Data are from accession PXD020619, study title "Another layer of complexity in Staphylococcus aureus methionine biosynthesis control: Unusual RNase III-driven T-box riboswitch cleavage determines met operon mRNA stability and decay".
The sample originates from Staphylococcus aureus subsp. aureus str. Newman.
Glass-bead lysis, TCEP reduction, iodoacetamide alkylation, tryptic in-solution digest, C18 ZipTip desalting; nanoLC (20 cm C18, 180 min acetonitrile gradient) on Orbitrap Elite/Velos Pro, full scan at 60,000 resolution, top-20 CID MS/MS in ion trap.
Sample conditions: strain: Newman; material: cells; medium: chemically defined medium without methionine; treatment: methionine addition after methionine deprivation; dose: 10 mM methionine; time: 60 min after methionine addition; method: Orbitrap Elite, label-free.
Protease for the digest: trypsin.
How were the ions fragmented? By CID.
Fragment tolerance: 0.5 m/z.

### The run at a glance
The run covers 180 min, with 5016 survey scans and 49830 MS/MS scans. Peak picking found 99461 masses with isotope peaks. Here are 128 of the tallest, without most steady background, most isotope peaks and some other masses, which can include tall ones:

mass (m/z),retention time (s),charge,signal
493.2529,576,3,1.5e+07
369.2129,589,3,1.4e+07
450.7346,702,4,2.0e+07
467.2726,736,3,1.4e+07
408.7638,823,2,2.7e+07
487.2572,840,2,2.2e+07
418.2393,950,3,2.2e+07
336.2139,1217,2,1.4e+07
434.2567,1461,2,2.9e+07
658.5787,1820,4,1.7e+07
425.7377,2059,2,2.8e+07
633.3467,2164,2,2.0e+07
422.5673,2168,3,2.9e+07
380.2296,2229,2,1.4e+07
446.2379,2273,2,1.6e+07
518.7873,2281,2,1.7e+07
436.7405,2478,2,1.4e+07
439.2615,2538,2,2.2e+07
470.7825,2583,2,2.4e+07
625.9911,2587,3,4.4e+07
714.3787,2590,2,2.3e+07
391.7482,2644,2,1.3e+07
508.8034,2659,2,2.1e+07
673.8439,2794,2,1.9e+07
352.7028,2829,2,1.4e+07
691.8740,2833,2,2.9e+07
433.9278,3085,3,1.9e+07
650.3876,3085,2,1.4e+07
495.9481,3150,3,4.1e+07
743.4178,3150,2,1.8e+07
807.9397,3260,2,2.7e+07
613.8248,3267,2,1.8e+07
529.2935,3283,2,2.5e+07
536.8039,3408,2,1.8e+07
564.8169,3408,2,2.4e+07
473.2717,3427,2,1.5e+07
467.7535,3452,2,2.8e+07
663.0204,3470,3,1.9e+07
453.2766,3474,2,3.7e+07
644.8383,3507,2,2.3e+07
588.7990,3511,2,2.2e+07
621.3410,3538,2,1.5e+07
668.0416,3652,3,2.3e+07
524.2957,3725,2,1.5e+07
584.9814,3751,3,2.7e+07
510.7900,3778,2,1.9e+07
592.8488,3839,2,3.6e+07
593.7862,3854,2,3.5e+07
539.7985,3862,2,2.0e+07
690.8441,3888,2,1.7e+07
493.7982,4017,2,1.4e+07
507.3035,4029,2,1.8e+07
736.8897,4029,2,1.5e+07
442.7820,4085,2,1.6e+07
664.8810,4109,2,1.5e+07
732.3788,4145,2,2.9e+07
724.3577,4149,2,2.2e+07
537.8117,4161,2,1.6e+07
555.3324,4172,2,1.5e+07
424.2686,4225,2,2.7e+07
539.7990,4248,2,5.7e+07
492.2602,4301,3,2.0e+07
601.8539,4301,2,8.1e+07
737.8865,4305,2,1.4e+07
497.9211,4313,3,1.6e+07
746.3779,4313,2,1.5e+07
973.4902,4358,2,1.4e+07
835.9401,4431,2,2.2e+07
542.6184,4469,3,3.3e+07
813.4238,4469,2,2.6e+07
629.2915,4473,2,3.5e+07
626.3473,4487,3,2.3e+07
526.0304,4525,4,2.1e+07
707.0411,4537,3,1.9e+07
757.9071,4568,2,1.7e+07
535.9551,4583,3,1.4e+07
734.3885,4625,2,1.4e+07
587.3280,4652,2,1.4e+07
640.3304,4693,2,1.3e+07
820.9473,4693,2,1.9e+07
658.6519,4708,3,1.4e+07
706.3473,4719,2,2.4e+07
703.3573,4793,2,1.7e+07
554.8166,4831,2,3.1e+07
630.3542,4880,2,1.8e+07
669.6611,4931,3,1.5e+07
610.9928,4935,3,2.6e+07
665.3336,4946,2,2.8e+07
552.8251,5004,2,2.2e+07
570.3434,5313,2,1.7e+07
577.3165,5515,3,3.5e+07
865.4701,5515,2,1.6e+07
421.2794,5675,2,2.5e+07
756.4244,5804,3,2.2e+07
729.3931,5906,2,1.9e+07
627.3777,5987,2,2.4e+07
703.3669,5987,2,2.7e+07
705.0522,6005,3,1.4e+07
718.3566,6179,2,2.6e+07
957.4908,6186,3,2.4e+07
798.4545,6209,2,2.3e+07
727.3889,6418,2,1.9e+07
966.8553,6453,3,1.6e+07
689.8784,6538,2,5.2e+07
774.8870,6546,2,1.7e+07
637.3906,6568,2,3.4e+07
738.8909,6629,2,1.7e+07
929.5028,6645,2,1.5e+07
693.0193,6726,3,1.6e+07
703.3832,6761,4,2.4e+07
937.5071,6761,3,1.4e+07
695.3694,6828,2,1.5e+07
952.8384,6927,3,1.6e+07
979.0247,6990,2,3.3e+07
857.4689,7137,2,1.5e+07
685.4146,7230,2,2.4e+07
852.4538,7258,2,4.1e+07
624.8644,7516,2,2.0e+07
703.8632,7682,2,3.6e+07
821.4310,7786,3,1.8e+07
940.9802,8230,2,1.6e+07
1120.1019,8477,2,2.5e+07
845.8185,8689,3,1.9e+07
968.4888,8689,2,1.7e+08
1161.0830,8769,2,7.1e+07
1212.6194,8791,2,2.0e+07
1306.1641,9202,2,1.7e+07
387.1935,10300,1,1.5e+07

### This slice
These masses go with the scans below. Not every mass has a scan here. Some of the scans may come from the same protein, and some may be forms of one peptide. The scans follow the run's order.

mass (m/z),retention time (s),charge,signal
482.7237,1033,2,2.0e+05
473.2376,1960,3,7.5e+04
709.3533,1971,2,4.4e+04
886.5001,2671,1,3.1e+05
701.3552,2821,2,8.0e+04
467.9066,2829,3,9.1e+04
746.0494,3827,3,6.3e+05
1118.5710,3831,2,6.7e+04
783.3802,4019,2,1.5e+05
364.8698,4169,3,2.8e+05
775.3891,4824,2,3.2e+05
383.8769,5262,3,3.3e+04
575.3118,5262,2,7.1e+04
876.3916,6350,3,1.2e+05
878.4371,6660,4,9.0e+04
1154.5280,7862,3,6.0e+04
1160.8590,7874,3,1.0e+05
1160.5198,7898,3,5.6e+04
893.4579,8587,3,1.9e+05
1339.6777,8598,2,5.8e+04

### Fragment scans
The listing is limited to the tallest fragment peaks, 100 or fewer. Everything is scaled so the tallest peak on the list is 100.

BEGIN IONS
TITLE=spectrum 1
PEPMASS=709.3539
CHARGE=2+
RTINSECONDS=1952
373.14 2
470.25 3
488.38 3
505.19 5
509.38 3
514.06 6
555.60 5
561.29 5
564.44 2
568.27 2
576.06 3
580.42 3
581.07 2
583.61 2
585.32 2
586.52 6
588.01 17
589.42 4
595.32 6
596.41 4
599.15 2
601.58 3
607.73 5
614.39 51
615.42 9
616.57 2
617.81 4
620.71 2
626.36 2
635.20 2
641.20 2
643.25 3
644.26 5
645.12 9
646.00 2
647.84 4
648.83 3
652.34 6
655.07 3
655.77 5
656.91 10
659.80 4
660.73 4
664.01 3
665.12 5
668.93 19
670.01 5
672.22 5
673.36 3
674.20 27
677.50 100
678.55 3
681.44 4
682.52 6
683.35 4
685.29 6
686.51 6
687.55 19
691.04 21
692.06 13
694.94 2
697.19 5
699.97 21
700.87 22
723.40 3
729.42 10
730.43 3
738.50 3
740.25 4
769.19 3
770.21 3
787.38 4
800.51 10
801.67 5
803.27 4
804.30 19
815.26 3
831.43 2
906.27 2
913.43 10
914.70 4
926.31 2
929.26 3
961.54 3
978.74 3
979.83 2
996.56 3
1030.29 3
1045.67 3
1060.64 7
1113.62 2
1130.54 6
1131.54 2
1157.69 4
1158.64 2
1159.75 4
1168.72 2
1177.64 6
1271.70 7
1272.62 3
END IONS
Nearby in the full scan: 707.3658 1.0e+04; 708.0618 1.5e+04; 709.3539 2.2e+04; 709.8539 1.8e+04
Fragment annotation:
- 614.39: y5
- 729.42: y6 +D
- 800.51: y7 +A
- 913.43: y8 +L
- 1060.64: y9 +M[Oxidation]
- 588.01: y10(2+) +N
- 505.19: b4
- 804.30: b7 +LAD
- 1271.70: b11
- 787.38: b7-NH3
- 615.42: y5+i
- 730.43: y6+i
- 801.67: y7+i
- 1272.62: b11+i
Potential peptides:
1) NENM[Oxidation]LADPEKLK [0.99]
Source protein: Leucine--tRNA ligase (leuS, A6QHU1)

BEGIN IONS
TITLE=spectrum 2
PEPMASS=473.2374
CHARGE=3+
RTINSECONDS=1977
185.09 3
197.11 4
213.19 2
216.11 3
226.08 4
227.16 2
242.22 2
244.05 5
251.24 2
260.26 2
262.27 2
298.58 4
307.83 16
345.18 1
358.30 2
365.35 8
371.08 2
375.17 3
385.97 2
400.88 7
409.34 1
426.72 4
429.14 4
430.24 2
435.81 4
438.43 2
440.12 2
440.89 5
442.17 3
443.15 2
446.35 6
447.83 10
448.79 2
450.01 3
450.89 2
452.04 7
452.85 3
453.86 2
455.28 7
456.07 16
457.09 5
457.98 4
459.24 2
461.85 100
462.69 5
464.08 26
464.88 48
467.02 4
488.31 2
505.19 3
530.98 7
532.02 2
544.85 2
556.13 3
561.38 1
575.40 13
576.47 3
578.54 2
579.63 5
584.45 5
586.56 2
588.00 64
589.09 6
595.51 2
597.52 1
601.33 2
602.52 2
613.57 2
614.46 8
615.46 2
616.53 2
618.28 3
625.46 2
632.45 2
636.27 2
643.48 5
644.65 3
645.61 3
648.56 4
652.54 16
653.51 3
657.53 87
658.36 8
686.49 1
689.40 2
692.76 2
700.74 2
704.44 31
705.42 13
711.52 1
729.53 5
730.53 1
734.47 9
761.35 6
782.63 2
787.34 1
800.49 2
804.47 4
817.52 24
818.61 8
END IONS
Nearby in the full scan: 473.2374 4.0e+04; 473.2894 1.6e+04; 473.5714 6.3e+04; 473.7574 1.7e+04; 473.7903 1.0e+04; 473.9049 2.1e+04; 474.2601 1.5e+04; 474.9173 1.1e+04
Same neutral mass as scan 1, at another charge and at about the same time. Shared peaks include that scan's b4, b7, y5, y6 and y10(2+).
Fragment annotation:
- 614.46: y5
- 307.83: y5(2+)
- 729.53: y6 +D
- 365.35: y6(2+)
- 588.00: y10(2+)
- 652.54: y11(2+) +E
- 244.05: b2 +NE
- 505.19: b4 +NM[Oxidation]
- 618.28: b5 +L
- 804.47: b7 +AD
- 226.08: b2-H2O
- 216.11: a2
- 615.46: y5+i
- 730.53: y6+i
Potential peptides:
1) NENM[Oxidation]LADPEKLK [0.99]
Source protein: Leucine--tRNA ligase (leuS, A6QHU1)

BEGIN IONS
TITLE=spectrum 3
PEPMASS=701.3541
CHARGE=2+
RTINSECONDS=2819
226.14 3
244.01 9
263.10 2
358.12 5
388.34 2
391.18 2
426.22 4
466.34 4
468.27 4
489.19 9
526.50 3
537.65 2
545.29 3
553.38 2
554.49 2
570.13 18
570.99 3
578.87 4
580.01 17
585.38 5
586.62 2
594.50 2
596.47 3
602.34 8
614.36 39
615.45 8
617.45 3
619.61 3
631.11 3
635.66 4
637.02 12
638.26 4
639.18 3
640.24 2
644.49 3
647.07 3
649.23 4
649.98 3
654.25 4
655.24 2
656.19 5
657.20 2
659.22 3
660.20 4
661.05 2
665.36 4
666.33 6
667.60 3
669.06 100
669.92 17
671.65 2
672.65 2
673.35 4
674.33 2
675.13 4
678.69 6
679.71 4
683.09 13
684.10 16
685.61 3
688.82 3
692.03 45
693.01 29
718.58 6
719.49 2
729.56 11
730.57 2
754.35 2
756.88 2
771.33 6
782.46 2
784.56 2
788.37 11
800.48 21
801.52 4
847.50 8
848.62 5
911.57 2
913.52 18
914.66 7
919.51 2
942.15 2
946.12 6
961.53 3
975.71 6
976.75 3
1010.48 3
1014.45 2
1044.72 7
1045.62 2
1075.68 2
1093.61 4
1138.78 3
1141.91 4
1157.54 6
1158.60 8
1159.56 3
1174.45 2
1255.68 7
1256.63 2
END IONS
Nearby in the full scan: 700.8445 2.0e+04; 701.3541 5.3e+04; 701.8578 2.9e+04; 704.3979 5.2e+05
Relative to scan 2, the neutral mass is about 16.00 Da lighter. The peaks in common include that scan's b2, y5 and y6. Moved by the same mass, divided by the ion's charge: scan 2's b4 to 489.19, b5 to 602.34, b7 to 788.37, y10(2+) to 580.01.
Fragment annotation:
- 388.34: y3 +KLK
- 614.36: y5 +PE
- 729.56: y6 +D
- 800.48: y7 +A
- 913.52: y8 +L
- 1044.72: y9 +M
- 1158.60: y10 +N
- 580.01: y10(2+)
- 244.01: b2 +NE
- 358.12: b3 +N
- 489.19: b4 +M
- 602.34: b5 +L
- 673.35: b6 +A
- 788.37: b7 +D
- 1014.45: b9 +PE
- 1255.68: b11 +KL
- 596.47: y5-H2O
- 782.46: y7-H2O
- 226.14: b2-H2O
- 585.38: b5-NH3
- 771.33: b7-NH3
- 692.03: p-H2O(2+)
- 615.45: y5+i
- 674.33: b6+i
- 730.57: y6+i
- 801.52: y7+i
- 914.66: y8+i
- 1045.62: y9+i
- 1159.56: y10+i
- 1256.63: b11+i
Potential peptides:
1) NENMLADPEKLK [0.99]
Source protein: Leucine--tRNA ligase (leuS, A6QHU1)

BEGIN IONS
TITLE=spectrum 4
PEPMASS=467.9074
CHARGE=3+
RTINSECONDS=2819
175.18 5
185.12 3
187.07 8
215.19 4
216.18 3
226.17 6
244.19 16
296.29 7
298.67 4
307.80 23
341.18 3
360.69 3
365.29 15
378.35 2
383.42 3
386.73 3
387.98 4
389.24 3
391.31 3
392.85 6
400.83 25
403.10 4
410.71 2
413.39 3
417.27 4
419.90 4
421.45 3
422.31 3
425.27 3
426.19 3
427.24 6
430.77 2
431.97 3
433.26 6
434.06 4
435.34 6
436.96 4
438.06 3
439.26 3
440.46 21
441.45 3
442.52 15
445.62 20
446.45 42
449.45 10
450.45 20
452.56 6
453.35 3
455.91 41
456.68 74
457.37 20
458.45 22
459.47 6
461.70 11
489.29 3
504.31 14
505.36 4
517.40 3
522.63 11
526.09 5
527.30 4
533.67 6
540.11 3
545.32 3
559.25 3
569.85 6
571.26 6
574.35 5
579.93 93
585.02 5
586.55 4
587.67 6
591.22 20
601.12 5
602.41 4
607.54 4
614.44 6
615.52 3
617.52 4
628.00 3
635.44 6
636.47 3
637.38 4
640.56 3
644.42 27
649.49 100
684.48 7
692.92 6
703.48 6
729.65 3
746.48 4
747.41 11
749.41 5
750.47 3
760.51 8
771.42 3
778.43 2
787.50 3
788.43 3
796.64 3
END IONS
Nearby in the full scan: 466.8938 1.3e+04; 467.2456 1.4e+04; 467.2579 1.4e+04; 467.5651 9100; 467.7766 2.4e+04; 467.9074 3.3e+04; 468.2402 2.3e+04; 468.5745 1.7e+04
The same neutral mass as scan 3, at another charge and at about the same time. The peaks in common include scan 3's b2, y5 and y10(2+).
Fragment annotation:
- 517.40: y4
- 614.44: y5 +P
- 307.80: y5(2+)
- 365.29: y6(2+) +D
- 400.83: y7(2+) +A
- 457.37: y8(2+) +L
- 522.63: y9(2+) +M
- 579.93: y10(2+) +N
- 644.42: y11(2+) +E
- 244.19: b2 +NE
- 615.52: y5+i
Potential peptides:
1) NENMLADPEKLK [0.99]
Source protein: Leucine--tRNA ligase (leuS, A6QHU1)

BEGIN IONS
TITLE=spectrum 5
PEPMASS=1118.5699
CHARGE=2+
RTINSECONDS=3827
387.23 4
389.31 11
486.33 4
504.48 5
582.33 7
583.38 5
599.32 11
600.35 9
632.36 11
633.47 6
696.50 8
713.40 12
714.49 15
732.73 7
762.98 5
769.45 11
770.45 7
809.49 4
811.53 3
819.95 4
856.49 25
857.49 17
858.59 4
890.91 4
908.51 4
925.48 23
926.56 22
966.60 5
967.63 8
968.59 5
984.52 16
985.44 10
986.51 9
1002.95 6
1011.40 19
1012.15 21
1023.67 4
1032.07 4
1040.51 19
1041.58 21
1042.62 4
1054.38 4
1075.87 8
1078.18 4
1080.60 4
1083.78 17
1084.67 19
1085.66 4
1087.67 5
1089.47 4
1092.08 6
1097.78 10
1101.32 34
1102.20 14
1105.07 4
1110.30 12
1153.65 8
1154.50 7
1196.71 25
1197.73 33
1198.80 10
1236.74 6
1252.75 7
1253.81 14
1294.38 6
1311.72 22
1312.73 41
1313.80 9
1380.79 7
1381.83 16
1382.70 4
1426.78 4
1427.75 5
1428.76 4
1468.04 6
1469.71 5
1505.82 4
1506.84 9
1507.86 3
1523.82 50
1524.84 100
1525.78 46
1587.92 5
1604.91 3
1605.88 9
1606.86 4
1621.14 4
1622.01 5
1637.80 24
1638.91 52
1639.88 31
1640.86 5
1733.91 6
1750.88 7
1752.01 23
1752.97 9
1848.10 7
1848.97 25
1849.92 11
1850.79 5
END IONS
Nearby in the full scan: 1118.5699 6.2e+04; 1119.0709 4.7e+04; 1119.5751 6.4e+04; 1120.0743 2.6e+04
Fragment annotation:
- 389.31: y3 +TLR
- 632.36: y6 +GAD
- 769.45: y7 +H
- 856.49: y8 +S
- 984.52: y9 +Q
- 1083.78: y10 +V
- 1196.71: y11 +I
- 1311.72: y12 +D
- 1426.78: y13 +D
- 1523.82: y14 +P
- 1637.80: y15 +N
- 1750.88: y16 +I
- 1011.40: y19(2+) +GNV
- 387.23: b4
- 599.32: b6 +VI
- 713.40: b7 +N
- 925.48: b9 +PD
- 1040.51: b10 +D
- 1153.65: b11 +I
- 1252.75: b12 +V
- 1380.79: b13 +Q
- 1604.91: b15 +SH
- 1505.82: y14-H2O
- 1506.84: y14-NH3
- 1733.91: y16-NH3
- 582.33: b6-NH3
- 696.50: b7-NH3
- 908.51: b9-NH3
- 1587.92: b15-NH3
- 857.49: y8+i
- 985.44: y9+i
- 1154.50: b11+i
- 1507.86: y14-NH3+i
Potential peptides:
1) SKGNVINPDDIVQSHGADTLR [0.99]
Source protein: Leucine--tRNA ligase (leuS, A6QHU1)

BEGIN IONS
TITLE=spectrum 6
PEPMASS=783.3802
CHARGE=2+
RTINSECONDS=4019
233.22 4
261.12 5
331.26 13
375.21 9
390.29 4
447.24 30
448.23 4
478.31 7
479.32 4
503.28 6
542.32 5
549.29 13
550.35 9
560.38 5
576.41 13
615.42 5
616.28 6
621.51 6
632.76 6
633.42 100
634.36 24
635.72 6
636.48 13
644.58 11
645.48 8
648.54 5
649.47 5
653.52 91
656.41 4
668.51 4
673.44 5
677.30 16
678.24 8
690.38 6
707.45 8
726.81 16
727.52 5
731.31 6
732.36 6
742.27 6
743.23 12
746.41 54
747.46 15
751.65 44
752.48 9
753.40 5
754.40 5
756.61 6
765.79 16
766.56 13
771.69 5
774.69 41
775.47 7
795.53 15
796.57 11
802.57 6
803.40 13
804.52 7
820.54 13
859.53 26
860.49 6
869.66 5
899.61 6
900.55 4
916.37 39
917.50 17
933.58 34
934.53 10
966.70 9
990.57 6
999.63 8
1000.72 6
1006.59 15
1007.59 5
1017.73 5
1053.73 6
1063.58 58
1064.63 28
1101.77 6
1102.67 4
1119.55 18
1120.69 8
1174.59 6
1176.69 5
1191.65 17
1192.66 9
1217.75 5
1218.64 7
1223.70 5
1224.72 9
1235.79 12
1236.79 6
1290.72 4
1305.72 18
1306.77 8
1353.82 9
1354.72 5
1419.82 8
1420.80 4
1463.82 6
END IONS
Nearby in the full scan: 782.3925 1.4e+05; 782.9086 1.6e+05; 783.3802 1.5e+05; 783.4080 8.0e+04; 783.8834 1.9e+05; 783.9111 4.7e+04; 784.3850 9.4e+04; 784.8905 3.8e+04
Fragment annotation:
- 390.29: y3 +NEK
- 447.24: y4 +G
- 576.41: y5 +E
- 633.42: y6 +G
- 746.41: y7 +L
- 859.53: y8 +I
- 1006.59: y9 +M[Oxidation]
- 1063.58: y10 +G
- 1191.65: y11 +Q
- 1305.72: y12 +N
- 653.52: y12(2+)
- 261.12: b2 +LF
- 375.21: b3 +N
- 503.28: b4 +Q
- 560.38: b5 +G
- 707.45: b6 +M[Oxidation]
- 820.54: b7 +I
- 933.58: b8 +L
- 990.57: b9 +G
- 1119.55: b10 +E
- 1176.69: b11 +G
- 1290.72: b12 +N
- 1419.82: b13 +E
- 615.42: y6-H2O
- 616.28: y6-NH3
- 1174.59: y11-NH3
- 644.58: y12-H2O(2+)
- 542.32: b5-H2O
- 690.38: b6-NH3
- 802.57: b7-H2O
- 803.40: b7-NH3
- 233.22: a2
- 774.69: p-H2O(2+)
- 448.23: y4+i
- 634.36: y6+i
- 747.46: y7+i
- 804.52: b7-NH3+i
- 860.49: y8+i
- 934.53: b8+i
- 1007.59: y9+i
- 1064.63: y10+i
- 1120.69: b10+i
- 1192.66: y11+i
- 1306.77: y12+i
- 1420.80: b13+i
Potential peptides:
1) LFNQGM[Oxidation]ILGEGNEK [0.90]
Source protein: Leucine--tRNA ligase (leuS, A6QHU1)

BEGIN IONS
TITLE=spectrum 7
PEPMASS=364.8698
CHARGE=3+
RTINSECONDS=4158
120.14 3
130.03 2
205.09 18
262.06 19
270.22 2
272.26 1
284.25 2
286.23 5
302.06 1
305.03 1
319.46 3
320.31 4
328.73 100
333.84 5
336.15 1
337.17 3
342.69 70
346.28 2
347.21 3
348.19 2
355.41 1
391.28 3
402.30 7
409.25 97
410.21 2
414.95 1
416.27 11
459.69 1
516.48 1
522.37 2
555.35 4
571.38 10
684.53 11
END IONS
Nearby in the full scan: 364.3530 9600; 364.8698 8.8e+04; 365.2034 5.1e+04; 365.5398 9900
Fragment annotation:
- 409.25: y3 +FSR
- 205.09: y3(2+)
- 522.37: y4 +L
- 270.22: b2 +LR
- 571.38: b4 +DW
- 286.23: b4(2+)
- 684.53: b5 +L
- 342.69: b5(2+)
- 416.27: b6(2+) +F
- 391.28: y3-H2O
- 333.84: b5-H2O(2+)
- 262.06: y2 or y4(2+)
- 120.14: Imm-F
- 410.21: y3+i
Potential peptides:
1) LRDWLFSR [0.99]
Source protein: Leucine--tRNA ligase (leuS, A6QHU1)

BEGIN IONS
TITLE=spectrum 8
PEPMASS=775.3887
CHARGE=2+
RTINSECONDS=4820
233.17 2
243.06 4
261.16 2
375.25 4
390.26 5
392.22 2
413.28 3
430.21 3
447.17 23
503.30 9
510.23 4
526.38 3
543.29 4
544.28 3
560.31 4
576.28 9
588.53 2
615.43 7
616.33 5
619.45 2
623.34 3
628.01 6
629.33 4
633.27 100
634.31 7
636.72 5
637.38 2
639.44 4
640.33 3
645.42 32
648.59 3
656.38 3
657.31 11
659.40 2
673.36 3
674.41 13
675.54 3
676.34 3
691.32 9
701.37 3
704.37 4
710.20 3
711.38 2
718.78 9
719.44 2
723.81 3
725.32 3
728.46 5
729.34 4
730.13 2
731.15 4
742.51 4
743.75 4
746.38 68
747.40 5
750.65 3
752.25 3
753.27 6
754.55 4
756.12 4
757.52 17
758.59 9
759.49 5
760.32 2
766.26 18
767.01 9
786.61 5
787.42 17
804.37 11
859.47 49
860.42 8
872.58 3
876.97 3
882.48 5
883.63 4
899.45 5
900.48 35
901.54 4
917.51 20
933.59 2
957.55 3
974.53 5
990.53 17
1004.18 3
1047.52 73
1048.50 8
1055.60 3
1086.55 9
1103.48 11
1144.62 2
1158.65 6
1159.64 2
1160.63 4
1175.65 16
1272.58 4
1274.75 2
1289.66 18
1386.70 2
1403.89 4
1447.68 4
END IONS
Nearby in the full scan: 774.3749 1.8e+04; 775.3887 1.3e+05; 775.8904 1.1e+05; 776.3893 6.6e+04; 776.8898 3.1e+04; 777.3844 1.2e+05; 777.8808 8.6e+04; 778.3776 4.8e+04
Against scan 6, this peptide measures about 15.98 Da lighter. Shared peaks include scan 6's b4, b5, y3, y4, y5, y6, y7 and y8. Moved by the same mass: scan 6's b6 to 691.32, b7 to 804.37, b8 to 917.51, b9 to 974.53, b10 to 1103.48.
Fragment annotation:
- 390.26: y3 +NEK
- 447.17: y4 +G
- 576.28: y5 +E
- 633.27: y6 +G
- 746.38: y7 +L
- 859.47: y8 +I
- 990.53: y9 +M
- 1047.52: y10 +G
- 1175.65: y11 +Q
- 1289.66: y12 +N
- 645.42: y12(2+)
- 718.78: y13(2+) +F
- 261.16: b2 +LF
- 375.25: b3 +N
- 503.30: b4 +Q
- 560.31: b5 +G
- 691.32: b6 +M
- 804.37: b7 +I
- 917.51: b8 +L
- 974.53: b9 +G
- 1103.48: b10 +E
- 1160.63: b11 +G
- 1274.75: b12 +N
- 728.46: y7-H2O
- 1158.65: y11-NH3
- 1272.58: y12-NH3
- 543.29: b5-NH3
- 673.36: b6-H2O
- 674.41: b6-NH3
- 787.42: b7-NH3
- 899.45: b8-H2O
- 900.48: b8-NH3
- 957.55: b9-NH3
- 1086.55: b10-NH3
- 1386.70: b13-NH3
- 233.17: a2
- 766.26: p-H2O(2+)
- 634.31: y6+i
- 675.54: b6-NH3+i
- 747.40: y7+i
- 860.42: y8+i
- 901.54: b8-NH3+i
- 1048.50: y10+i
- 1159.64: y11-NH3+i
Potential peptides:
1) LFNQGMILGEGNEK [0.99]
Source protein: Leucine--tRNA ligase (leuS, A6QHU1)

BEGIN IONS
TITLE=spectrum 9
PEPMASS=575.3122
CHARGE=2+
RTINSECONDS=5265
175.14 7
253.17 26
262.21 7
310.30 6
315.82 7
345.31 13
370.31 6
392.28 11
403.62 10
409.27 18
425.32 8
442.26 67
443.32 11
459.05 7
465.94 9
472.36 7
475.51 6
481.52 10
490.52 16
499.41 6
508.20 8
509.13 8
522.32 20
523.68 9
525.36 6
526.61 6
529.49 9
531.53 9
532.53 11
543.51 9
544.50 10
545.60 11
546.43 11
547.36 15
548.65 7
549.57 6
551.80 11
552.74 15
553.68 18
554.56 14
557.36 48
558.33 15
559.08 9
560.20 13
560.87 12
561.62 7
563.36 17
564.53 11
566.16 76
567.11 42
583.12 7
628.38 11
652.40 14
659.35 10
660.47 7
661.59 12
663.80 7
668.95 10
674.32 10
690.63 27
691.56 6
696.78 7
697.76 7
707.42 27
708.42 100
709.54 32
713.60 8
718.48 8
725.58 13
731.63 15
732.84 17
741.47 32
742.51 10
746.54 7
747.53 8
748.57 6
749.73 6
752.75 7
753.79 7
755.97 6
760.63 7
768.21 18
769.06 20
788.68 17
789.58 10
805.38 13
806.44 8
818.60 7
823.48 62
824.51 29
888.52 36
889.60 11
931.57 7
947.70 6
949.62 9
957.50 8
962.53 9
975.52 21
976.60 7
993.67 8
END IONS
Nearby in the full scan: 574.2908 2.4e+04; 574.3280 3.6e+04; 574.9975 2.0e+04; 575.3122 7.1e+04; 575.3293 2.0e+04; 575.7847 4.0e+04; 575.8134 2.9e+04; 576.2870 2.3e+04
Compared with scan 7, this peptide measures about 57.02 Da heavier. Shared peaks include that scan's y3 and y4. Shifted by that mass: that scan's b4 to 628.38, b5 to 741.47.
Fragment annotation:
- 175.14: y1 +R
- 262.21: y2 +S
- 409.27: y3 +F
- 522.32: y4 +L
- 708.42: y5 +W
- 823.48: y6 +D
- 490.52: y7(2+) +R
- 442.26: b3 +[Carbamidomethyl]-LRD
- 628.38: b4 +W
- 741.47: b5 +L
- 888.52: b6 +F
- 975.52: b7 +S
- 392.28: y3-NH3
- 962.53: y7-NH3
- 310.30: b2-NH3
- 425.32: b3-NH3
- 957.50: b7-H2O
- 566.16: p-H2O(2+)
- 443.32: b3+i
- 709.54: y5+i
- 742.51: b5+i
- 824.51: y6+i
- 889.60: b6+i
- 976.60: b7+i
Potential peptides:
1) [Carbamidomethyl]-LRDWLFSR [0.85]
Source protein: Leucine--tRNA ligase (leuS, A6QHU1)

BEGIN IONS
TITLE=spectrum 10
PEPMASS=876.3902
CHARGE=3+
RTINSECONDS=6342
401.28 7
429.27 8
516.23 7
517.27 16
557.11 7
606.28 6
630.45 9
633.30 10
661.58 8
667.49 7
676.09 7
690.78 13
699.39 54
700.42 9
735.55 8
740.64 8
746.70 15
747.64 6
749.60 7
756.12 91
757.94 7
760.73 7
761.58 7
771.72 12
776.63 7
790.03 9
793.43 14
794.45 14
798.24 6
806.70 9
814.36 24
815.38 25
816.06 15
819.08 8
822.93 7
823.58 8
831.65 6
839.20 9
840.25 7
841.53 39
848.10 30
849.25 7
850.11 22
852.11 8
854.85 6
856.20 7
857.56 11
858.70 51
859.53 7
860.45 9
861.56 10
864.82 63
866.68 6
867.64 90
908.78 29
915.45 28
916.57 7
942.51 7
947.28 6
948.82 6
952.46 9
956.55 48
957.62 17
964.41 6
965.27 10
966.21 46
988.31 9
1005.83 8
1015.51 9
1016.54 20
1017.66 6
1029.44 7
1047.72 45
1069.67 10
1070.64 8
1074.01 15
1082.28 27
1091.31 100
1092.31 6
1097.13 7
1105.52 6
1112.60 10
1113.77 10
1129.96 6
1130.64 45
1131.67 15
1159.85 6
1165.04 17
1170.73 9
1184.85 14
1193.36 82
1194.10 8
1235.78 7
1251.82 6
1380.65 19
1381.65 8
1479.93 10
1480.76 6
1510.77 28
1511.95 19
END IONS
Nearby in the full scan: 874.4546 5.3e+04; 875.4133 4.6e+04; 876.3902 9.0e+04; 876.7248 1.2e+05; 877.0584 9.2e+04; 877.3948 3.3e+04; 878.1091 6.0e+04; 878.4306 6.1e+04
Fragment annotation:
- 699.39: y5
- 814.36: y6 +D
- 915.45: y7 +T
- 1016.54: y8 +T
- 1130.64: y9 +N
- 757.94: y12(2+) +REV
- 815.38: y13(2+) +D
- 908.78: y14(2+) +W
- 966.21: y15(2+) +D
- 1047.72: y16(2+) +Y
- 1091.31: y17(2+) +S
- 1193.36: y19(2+) +GF
- 965.27: b16(2+)
- 1112.60: y9-H2O
- 429.27: b4-H2O
- 516.23: b5-H2O
- 794.45: b7-H2O
- 1380.65: b11-H2O
- 848.10: b14-H2O(2+)
- 806.70: b13(2+) or y13-H2O(2+)
- 700.42: y5+i
- 916.57: y7+i
- 1017.66: y8+i
- 1131.67: y9+i
Potential peptides:
1) ELGFSYDWDREVNTTDPEYYK [0.99]
Source protein: Leucine--tRNA ligase (leuS, A6QHU1)

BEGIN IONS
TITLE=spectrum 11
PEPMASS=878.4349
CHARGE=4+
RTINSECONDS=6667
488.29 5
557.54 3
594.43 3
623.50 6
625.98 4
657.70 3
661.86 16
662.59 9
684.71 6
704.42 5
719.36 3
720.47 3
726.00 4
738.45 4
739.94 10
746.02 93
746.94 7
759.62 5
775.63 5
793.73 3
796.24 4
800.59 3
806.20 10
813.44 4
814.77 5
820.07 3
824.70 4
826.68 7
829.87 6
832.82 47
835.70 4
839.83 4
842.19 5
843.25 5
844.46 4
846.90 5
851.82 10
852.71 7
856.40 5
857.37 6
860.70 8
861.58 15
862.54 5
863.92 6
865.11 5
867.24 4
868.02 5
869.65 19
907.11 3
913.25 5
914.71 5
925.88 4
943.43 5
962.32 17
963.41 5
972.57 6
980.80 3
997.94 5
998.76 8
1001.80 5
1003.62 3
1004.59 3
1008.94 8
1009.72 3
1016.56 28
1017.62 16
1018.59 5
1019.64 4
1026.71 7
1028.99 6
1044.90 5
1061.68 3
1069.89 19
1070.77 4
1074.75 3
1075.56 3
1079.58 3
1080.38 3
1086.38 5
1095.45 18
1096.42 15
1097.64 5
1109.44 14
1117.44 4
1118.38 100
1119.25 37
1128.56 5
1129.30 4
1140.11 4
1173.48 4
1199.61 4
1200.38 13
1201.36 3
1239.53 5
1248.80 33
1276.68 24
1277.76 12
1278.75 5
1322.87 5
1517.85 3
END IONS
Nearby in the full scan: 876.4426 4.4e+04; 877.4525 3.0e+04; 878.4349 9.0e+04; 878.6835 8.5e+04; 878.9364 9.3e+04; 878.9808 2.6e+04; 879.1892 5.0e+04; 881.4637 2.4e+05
Fragment annotation:
- 488.29: y4
- 704.42: y6 +TD
- 775.63: y7 +A
- 661.86: y12(2+)
- 962.32: y18(2+)
- 1069.89: y21(2+) +SGA
- 1118.38: y22(2+) +P
- 746.02: y22(3+)
- 832.82: y24(3+) +PY
- 623.50: b5
- 738.45: b6 +D
- 869.65: b7 +M
- 1016.56: b8 +F
- 1276.68: b10 +PY
- 1517.85: b13 +PSG
- 806.20: b22(3+)
- 1008.94: b28(3+)
- 739.94: y22-H2O(3+)
- 720.47: b6-H2O
- 1095.45: b20(2+) or b9-H2O
- 1109.44: y22-H2O(2+) or y22-NH3(2+)
- 1017.62: b8+i
- 1277.76: b10+i
Potential peptides:
1) KFYALDMFPYPSGAGLHVGHPEGYTATDIISR [0.99]
Source protein: Leucine--tRNA ligase (leuS, A6QHU1)

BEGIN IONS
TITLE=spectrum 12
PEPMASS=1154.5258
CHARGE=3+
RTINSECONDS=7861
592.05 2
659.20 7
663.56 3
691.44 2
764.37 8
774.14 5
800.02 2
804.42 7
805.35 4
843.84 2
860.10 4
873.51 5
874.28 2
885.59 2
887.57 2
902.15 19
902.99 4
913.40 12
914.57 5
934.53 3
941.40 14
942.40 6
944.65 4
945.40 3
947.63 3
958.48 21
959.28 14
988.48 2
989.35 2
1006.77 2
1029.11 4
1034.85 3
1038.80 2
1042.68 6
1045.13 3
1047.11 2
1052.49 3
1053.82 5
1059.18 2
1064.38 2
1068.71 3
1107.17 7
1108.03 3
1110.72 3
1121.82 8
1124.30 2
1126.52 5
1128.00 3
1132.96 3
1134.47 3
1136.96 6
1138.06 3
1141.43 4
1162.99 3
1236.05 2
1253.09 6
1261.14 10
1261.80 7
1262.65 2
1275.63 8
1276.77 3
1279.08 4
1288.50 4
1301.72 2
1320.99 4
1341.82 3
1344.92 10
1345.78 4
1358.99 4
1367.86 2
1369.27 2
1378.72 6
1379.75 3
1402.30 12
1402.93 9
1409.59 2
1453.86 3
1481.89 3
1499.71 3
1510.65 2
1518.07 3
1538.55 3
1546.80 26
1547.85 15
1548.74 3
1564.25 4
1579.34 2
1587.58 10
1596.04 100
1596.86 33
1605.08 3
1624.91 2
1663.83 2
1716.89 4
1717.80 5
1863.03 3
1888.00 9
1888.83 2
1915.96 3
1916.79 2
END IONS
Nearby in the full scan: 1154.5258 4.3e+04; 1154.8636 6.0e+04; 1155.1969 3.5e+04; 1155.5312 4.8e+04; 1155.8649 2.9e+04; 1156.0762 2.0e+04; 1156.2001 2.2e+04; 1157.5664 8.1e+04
Fragment annotation:
- 887.57: y8
- 958.48: y9 +A
- 1378.72: y12 +EQY
- 1546.80: y14 +PA
- 1716.89: y16 +GL
- 764.37: b13(2+)
- 873.51: b15(2+) +AF
- 902.15: b16(2+) +G
- 1915.96: b17 +L
- 1042.68: b19(2+) +PA
- 1107.17: b20(2+) +E
- 1344.92: b24(2+)
- 1402.30: b25(2+) +D
- 1596.04: b29(2+)
- 804.42: b7-H2O
- 1587.58: b29-NH3(2+)
- 941.40: b8-H2O or y9-NH3
- 959.28: y9+i
- 1379.75: y12+i
- 1547.85: y14+i
- 1916.79: b17+i
Potential peptides:
1) M[Oxidation]QGYNVLHPMGWD[Dehydrated]AFGLPAEQYALDTGNDPR [0.75]
Source protein: Leucine--tRNA ligase (leuS, A6QHU1), if the peptide is right

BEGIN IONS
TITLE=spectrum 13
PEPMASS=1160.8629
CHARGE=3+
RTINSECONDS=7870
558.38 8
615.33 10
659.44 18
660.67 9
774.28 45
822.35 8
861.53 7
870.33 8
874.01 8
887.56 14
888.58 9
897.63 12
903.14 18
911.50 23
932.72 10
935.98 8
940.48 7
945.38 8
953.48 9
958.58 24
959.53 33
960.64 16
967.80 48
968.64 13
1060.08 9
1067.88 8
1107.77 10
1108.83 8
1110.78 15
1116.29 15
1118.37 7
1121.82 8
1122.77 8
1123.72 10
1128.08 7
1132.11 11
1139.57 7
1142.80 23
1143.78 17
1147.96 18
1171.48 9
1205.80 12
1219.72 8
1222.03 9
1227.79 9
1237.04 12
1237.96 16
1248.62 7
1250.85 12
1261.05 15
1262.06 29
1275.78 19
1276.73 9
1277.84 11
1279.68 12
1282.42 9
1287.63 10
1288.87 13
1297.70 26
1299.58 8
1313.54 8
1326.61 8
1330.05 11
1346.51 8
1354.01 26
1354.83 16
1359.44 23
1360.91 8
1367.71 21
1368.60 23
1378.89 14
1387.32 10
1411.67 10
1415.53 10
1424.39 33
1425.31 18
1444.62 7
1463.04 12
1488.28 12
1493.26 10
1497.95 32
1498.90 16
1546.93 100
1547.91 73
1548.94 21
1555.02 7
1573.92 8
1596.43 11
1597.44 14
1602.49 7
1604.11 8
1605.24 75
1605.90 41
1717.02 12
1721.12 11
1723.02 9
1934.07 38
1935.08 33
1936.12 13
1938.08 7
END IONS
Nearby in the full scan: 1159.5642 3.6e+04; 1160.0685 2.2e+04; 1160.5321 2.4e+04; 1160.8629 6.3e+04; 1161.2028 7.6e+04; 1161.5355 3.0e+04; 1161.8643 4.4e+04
Fragment annotation:
- 558.38: y5
- 659.44: y6 +T
- 887.56: y8 +LD
- 958.58: y9 +A
- 1121.82: y10 +Y
- 1378.89: y12 +EQ
- 1546.93: y14 +PA
- 1717.02: y16 +GL
- 932.72: y17(2+) +F
- 1330.05: y24(2+)
- 1493.26: y27(2+) +N[Deamidated]VL
- 911.50: b16(2+)
- 1262.06: b22(2+)
- 1297.70: b23(2+) +A
- 1411.67: b25(2+) +LD
- 1605.24: b29(2+)
- 940.48: y9-H2O
- 874.01: b15-H2O(2+)
- 1107.77: b20-H2O(2+)
- 1288.87: b23-H2O(2+)
- 1596.43: b29-H2O(2+)
- 967.80: b17(2+) or y18(2+)
- 888.58: y8+i
Potential peptides:
1) M[Oxidation]QGYN[Deamidated]VLHPMGWDAFGLPAEQYALDTGNDPR [0.35]
2) M[Oxidation]QGYNVLHPMGWDAFGLPAEQ[Deamidated]YALDTGNDPR [0.15]
3) M[Oxidation]Q[Deamidated]GYNVLHPMGWDAFGLPAEQYALDTGNDPR [0.15]
Too few site-determining ions to place the modification firmly.
Source protein: Leucine--tRNA ligase (leuS, A6QHU1), if the peptide is right

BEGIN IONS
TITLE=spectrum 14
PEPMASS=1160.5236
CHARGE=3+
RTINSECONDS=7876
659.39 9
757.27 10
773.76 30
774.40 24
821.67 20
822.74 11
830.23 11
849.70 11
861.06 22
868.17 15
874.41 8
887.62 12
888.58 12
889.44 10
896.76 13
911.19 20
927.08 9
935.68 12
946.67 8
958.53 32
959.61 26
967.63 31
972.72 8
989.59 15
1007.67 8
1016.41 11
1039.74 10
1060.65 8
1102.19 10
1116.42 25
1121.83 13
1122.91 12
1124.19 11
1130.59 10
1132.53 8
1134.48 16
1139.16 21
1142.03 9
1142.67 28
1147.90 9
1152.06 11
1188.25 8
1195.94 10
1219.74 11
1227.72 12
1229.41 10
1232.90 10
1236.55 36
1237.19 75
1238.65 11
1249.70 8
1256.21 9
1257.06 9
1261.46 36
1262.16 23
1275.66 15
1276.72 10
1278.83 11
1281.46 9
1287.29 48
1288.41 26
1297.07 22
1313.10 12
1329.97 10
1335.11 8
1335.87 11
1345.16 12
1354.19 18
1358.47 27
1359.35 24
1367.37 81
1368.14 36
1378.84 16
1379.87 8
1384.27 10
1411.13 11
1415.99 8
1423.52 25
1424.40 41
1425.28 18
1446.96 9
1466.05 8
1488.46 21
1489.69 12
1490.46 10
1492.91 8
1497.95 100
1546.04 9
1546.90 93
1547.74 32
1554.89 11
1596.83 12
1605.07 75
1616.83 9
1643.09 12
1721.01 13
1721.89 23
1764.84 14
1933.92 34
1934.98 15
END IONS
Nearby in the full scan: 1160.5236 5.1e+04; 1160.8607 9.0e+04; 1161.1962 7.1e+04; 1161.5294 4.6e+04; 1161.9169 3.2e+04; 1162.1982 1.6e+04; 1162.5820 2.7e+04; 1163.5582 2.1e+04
Fragment annotation:
- 659.39: y6
- 774.40: y7 +D
- 887.62: y8 +L
- 958.53: y9 +A
- 1249.70: y11 +QY
- 1546.90: y14 +PAE
- 1329.97: y24(2+)
- 1492.91: y27(2+) +NVL
- 1616.83: b14
- 911.19: b16(2+) +FG
- 1933.92: b17 +L
- 967.63: b17(2+)
- 1297.07: b23(2+)
- 1411.13: b25(2+) +LD
- 1605.07: b29(2+)
- 773.76: b13(2+) or y14(2+)
- 1261.46: y23(2+) or b22(2+)
- 1547.74: y14+i
Potential peptides:
1) M[Oxidation]QGYNVLHPMGWDAFGLPAEQYALDTGNDPR [0.80]
2) MQGYNVLHPM[Oxidation]GWDAFGLPAEQYALDTGNDPR [0.10]
Too few site-determining ions to place the modification firmly.
Source protein: Leucine--tRNA ligase (leuS, A6QHU1)

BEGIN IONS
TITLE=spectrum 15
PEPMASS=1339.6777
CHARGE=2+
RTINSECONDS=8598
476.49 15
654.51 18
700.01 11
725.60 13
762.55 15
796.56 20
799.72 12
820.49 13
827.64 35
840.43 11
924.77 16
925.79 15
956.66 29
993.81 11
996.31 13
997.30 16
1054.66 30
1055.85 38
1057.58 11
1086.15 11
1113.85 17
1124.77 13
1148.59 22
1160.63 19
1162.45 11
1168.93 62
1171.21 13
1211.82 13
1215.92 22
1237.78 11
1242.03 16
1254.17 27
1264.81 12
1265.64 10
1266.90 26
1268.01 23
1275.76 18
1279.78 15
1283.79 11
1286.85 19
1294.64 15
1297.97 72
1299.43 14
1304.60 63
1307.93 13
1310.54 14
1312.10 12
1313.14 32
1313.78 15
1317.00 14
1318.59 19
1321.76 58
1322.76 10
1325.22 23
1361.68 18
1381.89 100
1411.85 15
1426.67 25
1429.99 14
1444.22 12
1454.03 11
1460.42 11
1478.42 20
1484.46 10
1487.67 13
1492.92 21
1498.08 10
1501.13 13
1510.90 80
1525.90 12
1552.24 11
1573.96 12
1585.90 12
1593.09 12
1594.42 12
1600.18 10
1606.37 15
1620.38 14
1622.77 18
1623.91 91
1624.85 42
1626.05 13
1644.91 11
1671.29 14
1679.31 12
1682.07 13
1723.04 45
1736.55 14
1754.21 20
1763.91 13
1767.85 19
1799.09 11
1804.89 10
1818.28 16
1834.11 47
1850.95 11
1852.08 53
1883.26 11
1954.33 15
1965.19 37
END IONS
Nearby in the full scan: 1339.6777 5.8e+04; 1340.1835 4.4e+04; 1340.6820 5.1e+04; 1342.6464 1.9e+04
Fragment annotation:
- 654.51: y6
- 725.60: y7 +A
- 796.56: y8 +A
- 1054.66: y10 +EE
- 1381.89: y14
- 1510.90: y15 +E
- 1623.91: y16 +I
- 1723.04: y17 +V
- 1852.08: y18 +E
- 1965.19: y19 +I
- 827.64: b7
- 956.66: b8 +E
- 1055.85: b9 +V
- 1168.93: b10 +I
- 1297.97: b11 +E
- 1754.21: b16
- 1883.26: b17 +E
- 1954.33: b18 +A
- 476.49: a4
- 799.72: a7
- 1498.08: a14
- 1624.85: y16+i
Potential peptides:
1) KFDLPIIEVIEGGNVEEAAYTGEGK [0.99]
Source protein: Leucine--tRNA ligase (leuS, A6QHU1)

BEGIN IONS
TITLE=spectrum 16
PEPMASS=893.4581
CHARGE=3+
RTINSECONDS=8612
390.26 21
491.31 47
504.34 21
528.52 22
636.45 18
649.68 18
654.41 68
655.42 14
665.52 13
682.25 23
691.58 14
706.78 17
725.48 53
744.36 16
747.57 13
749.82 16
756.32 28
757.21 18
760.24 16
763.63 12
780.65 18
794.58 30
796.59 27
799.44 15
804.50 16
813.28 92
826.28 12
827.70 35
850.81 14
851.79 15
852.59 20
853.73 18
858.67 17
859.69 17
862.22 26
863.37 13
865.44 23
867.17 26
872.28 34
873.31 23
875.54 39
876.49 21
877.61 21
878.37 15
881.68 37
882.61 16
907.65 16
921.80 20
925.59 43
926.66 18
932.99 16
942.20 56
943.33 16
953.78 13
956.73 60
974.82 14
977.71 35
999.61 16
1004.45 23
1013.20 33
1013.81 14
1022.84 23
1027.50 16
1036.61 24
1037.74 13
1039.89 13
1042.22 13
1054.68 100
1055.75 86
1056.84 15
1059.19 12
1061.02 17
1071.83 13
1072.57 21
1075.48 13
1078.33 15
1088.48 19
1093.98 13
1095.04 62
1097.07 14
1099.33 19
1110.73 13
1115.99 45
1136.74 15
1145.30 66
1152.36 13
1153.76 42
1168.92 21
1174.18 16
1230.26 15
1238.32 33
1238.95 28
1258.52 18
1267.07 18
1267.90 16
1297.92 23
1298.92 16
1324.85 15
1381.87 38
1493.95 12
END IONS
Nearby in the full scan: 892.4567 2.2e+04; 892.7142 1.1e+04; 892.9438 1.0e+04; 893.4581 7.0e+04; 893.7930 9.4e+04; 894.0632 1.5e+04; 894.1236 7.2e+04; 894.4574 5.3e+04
The same neutral mass as scan 15, in a different charge state and at about the same time. Shared peaks include that scan's b8, b10, b11, y6, y7, y8, y10 and y14.
Fragment annotation:
- 491.31: y5
- 654.41: y6 +Y
- 725.48: y7 +A
- 796.59: y8 +A
- 925.59: y9 +E
- 1054.68: y10 +E
- 1153.76: y11 +V
- 1324.85: y13 +GN
- 1381.87: y14 +G
- 691.58: y14(2+)
- 862.22: y17(2+) +VIE
- 1039.89: y20(2+) +IIE
- 1088.48: y21(2+) +P
- 827.70: b7
- 956.73: b8 +E
- 1168.92: b10 +VI
- 1297.92: b11 +E
- 649.68: b11(2+)
- 706.78: b13(2+) +GG
- 763.63: b14(2+) +N
- 813.28: b15(2+) +V
- 942.20: b17(2+) +EE
- 977.71: b18(2+) +A
- 1013.20: b19(2+) +A
- 1095.04: b20(2+) +Y
- 1238.32: b23(2+) +TGE
- 636.45: y6-H2O
- 1036.61: y10-H2O
- 1267.07: b24(2+) or y24-H2O(2+)
- 655.42: y6+i
- 1298.92: b11+i
Potential peptides:
1) KFDLPIIEVIEGGNVEEAAYTGEGK [0.99]
Source protein: Leucine--tRNA ligase (leuS, A6QHU1)

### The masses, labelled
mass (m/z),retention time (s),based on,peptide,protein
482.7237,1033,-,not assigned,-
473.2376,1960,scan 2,NENM[Oxidation]LADPEKLK,leuS
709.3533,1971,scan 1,NENM[Oxidation]LADPEKLK,leuS
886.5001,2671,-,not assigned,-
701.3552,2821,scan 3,NENMLADPEKLK,leuS
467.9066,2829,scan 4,NENMLADPEKLK,leuS
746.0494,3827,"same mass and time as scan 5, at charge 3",SKGNVINPDDIVQSHGADTLR,leuS
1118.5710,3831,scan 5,SKGNVINPDDIVQSHGADTLR,leuS
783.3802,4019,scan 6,LFNQGM[Oxidation]ILGEGNEK,leuS
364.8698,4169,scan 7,LRDWLFSR,leuS
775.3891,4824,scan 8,LFNQGMILGEGNEK,leuS
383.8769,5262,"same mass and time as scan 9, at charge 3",[Carbamidomethyl]-LRDWLFSR,leuS
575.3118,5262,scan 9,[Carbamidomethyl]-LRDWLFSR,leuS
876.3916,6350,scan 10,ELGFSYDWDREVNTTDPEYYK,leuS
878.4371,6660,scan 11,KFYALDMFPYPSGAGLHVGHPEGYTATDIISR,leuS
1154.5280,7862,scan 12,M[Oxidation]QGYNVLHPMGWD[Dehydrated]AFGLPAEQYALDTGNDPR (uncertain),"leuS, if the peptide is right"
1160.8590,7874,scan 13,M[Oxidation]QGYN[Deamidated]VLHPMGWDAFGLPAEQYALDTGNDPR (only a guess),"leuS, if the peptide is right"
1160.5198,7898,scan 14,M[Oxidation]QGYNVLHPMGWDAFGLPAEQYALDTGNDPR (site uncertain),leuS
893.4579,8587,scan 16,KFDLPIIEVIEGGNVEEAAYTGEGK,leuS
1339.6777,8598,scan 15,KFDLPIIEVIEGGNVEEAAYTGEGK,leuS

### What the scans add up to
- Scans 1, 2, 3, 4, 5, 6, 7, 8, 9, 10, 11, 14, 15 and 16: 8 peptides of Leucine--tRNA ligase (leuS, A6QHU1). These scans cover residues 33-64, 68-98, 114-134, 352-376, 413-420, 509-520, 564-577 and 581-601 of its 805 residues. Scans 12 and 13 may belong here too.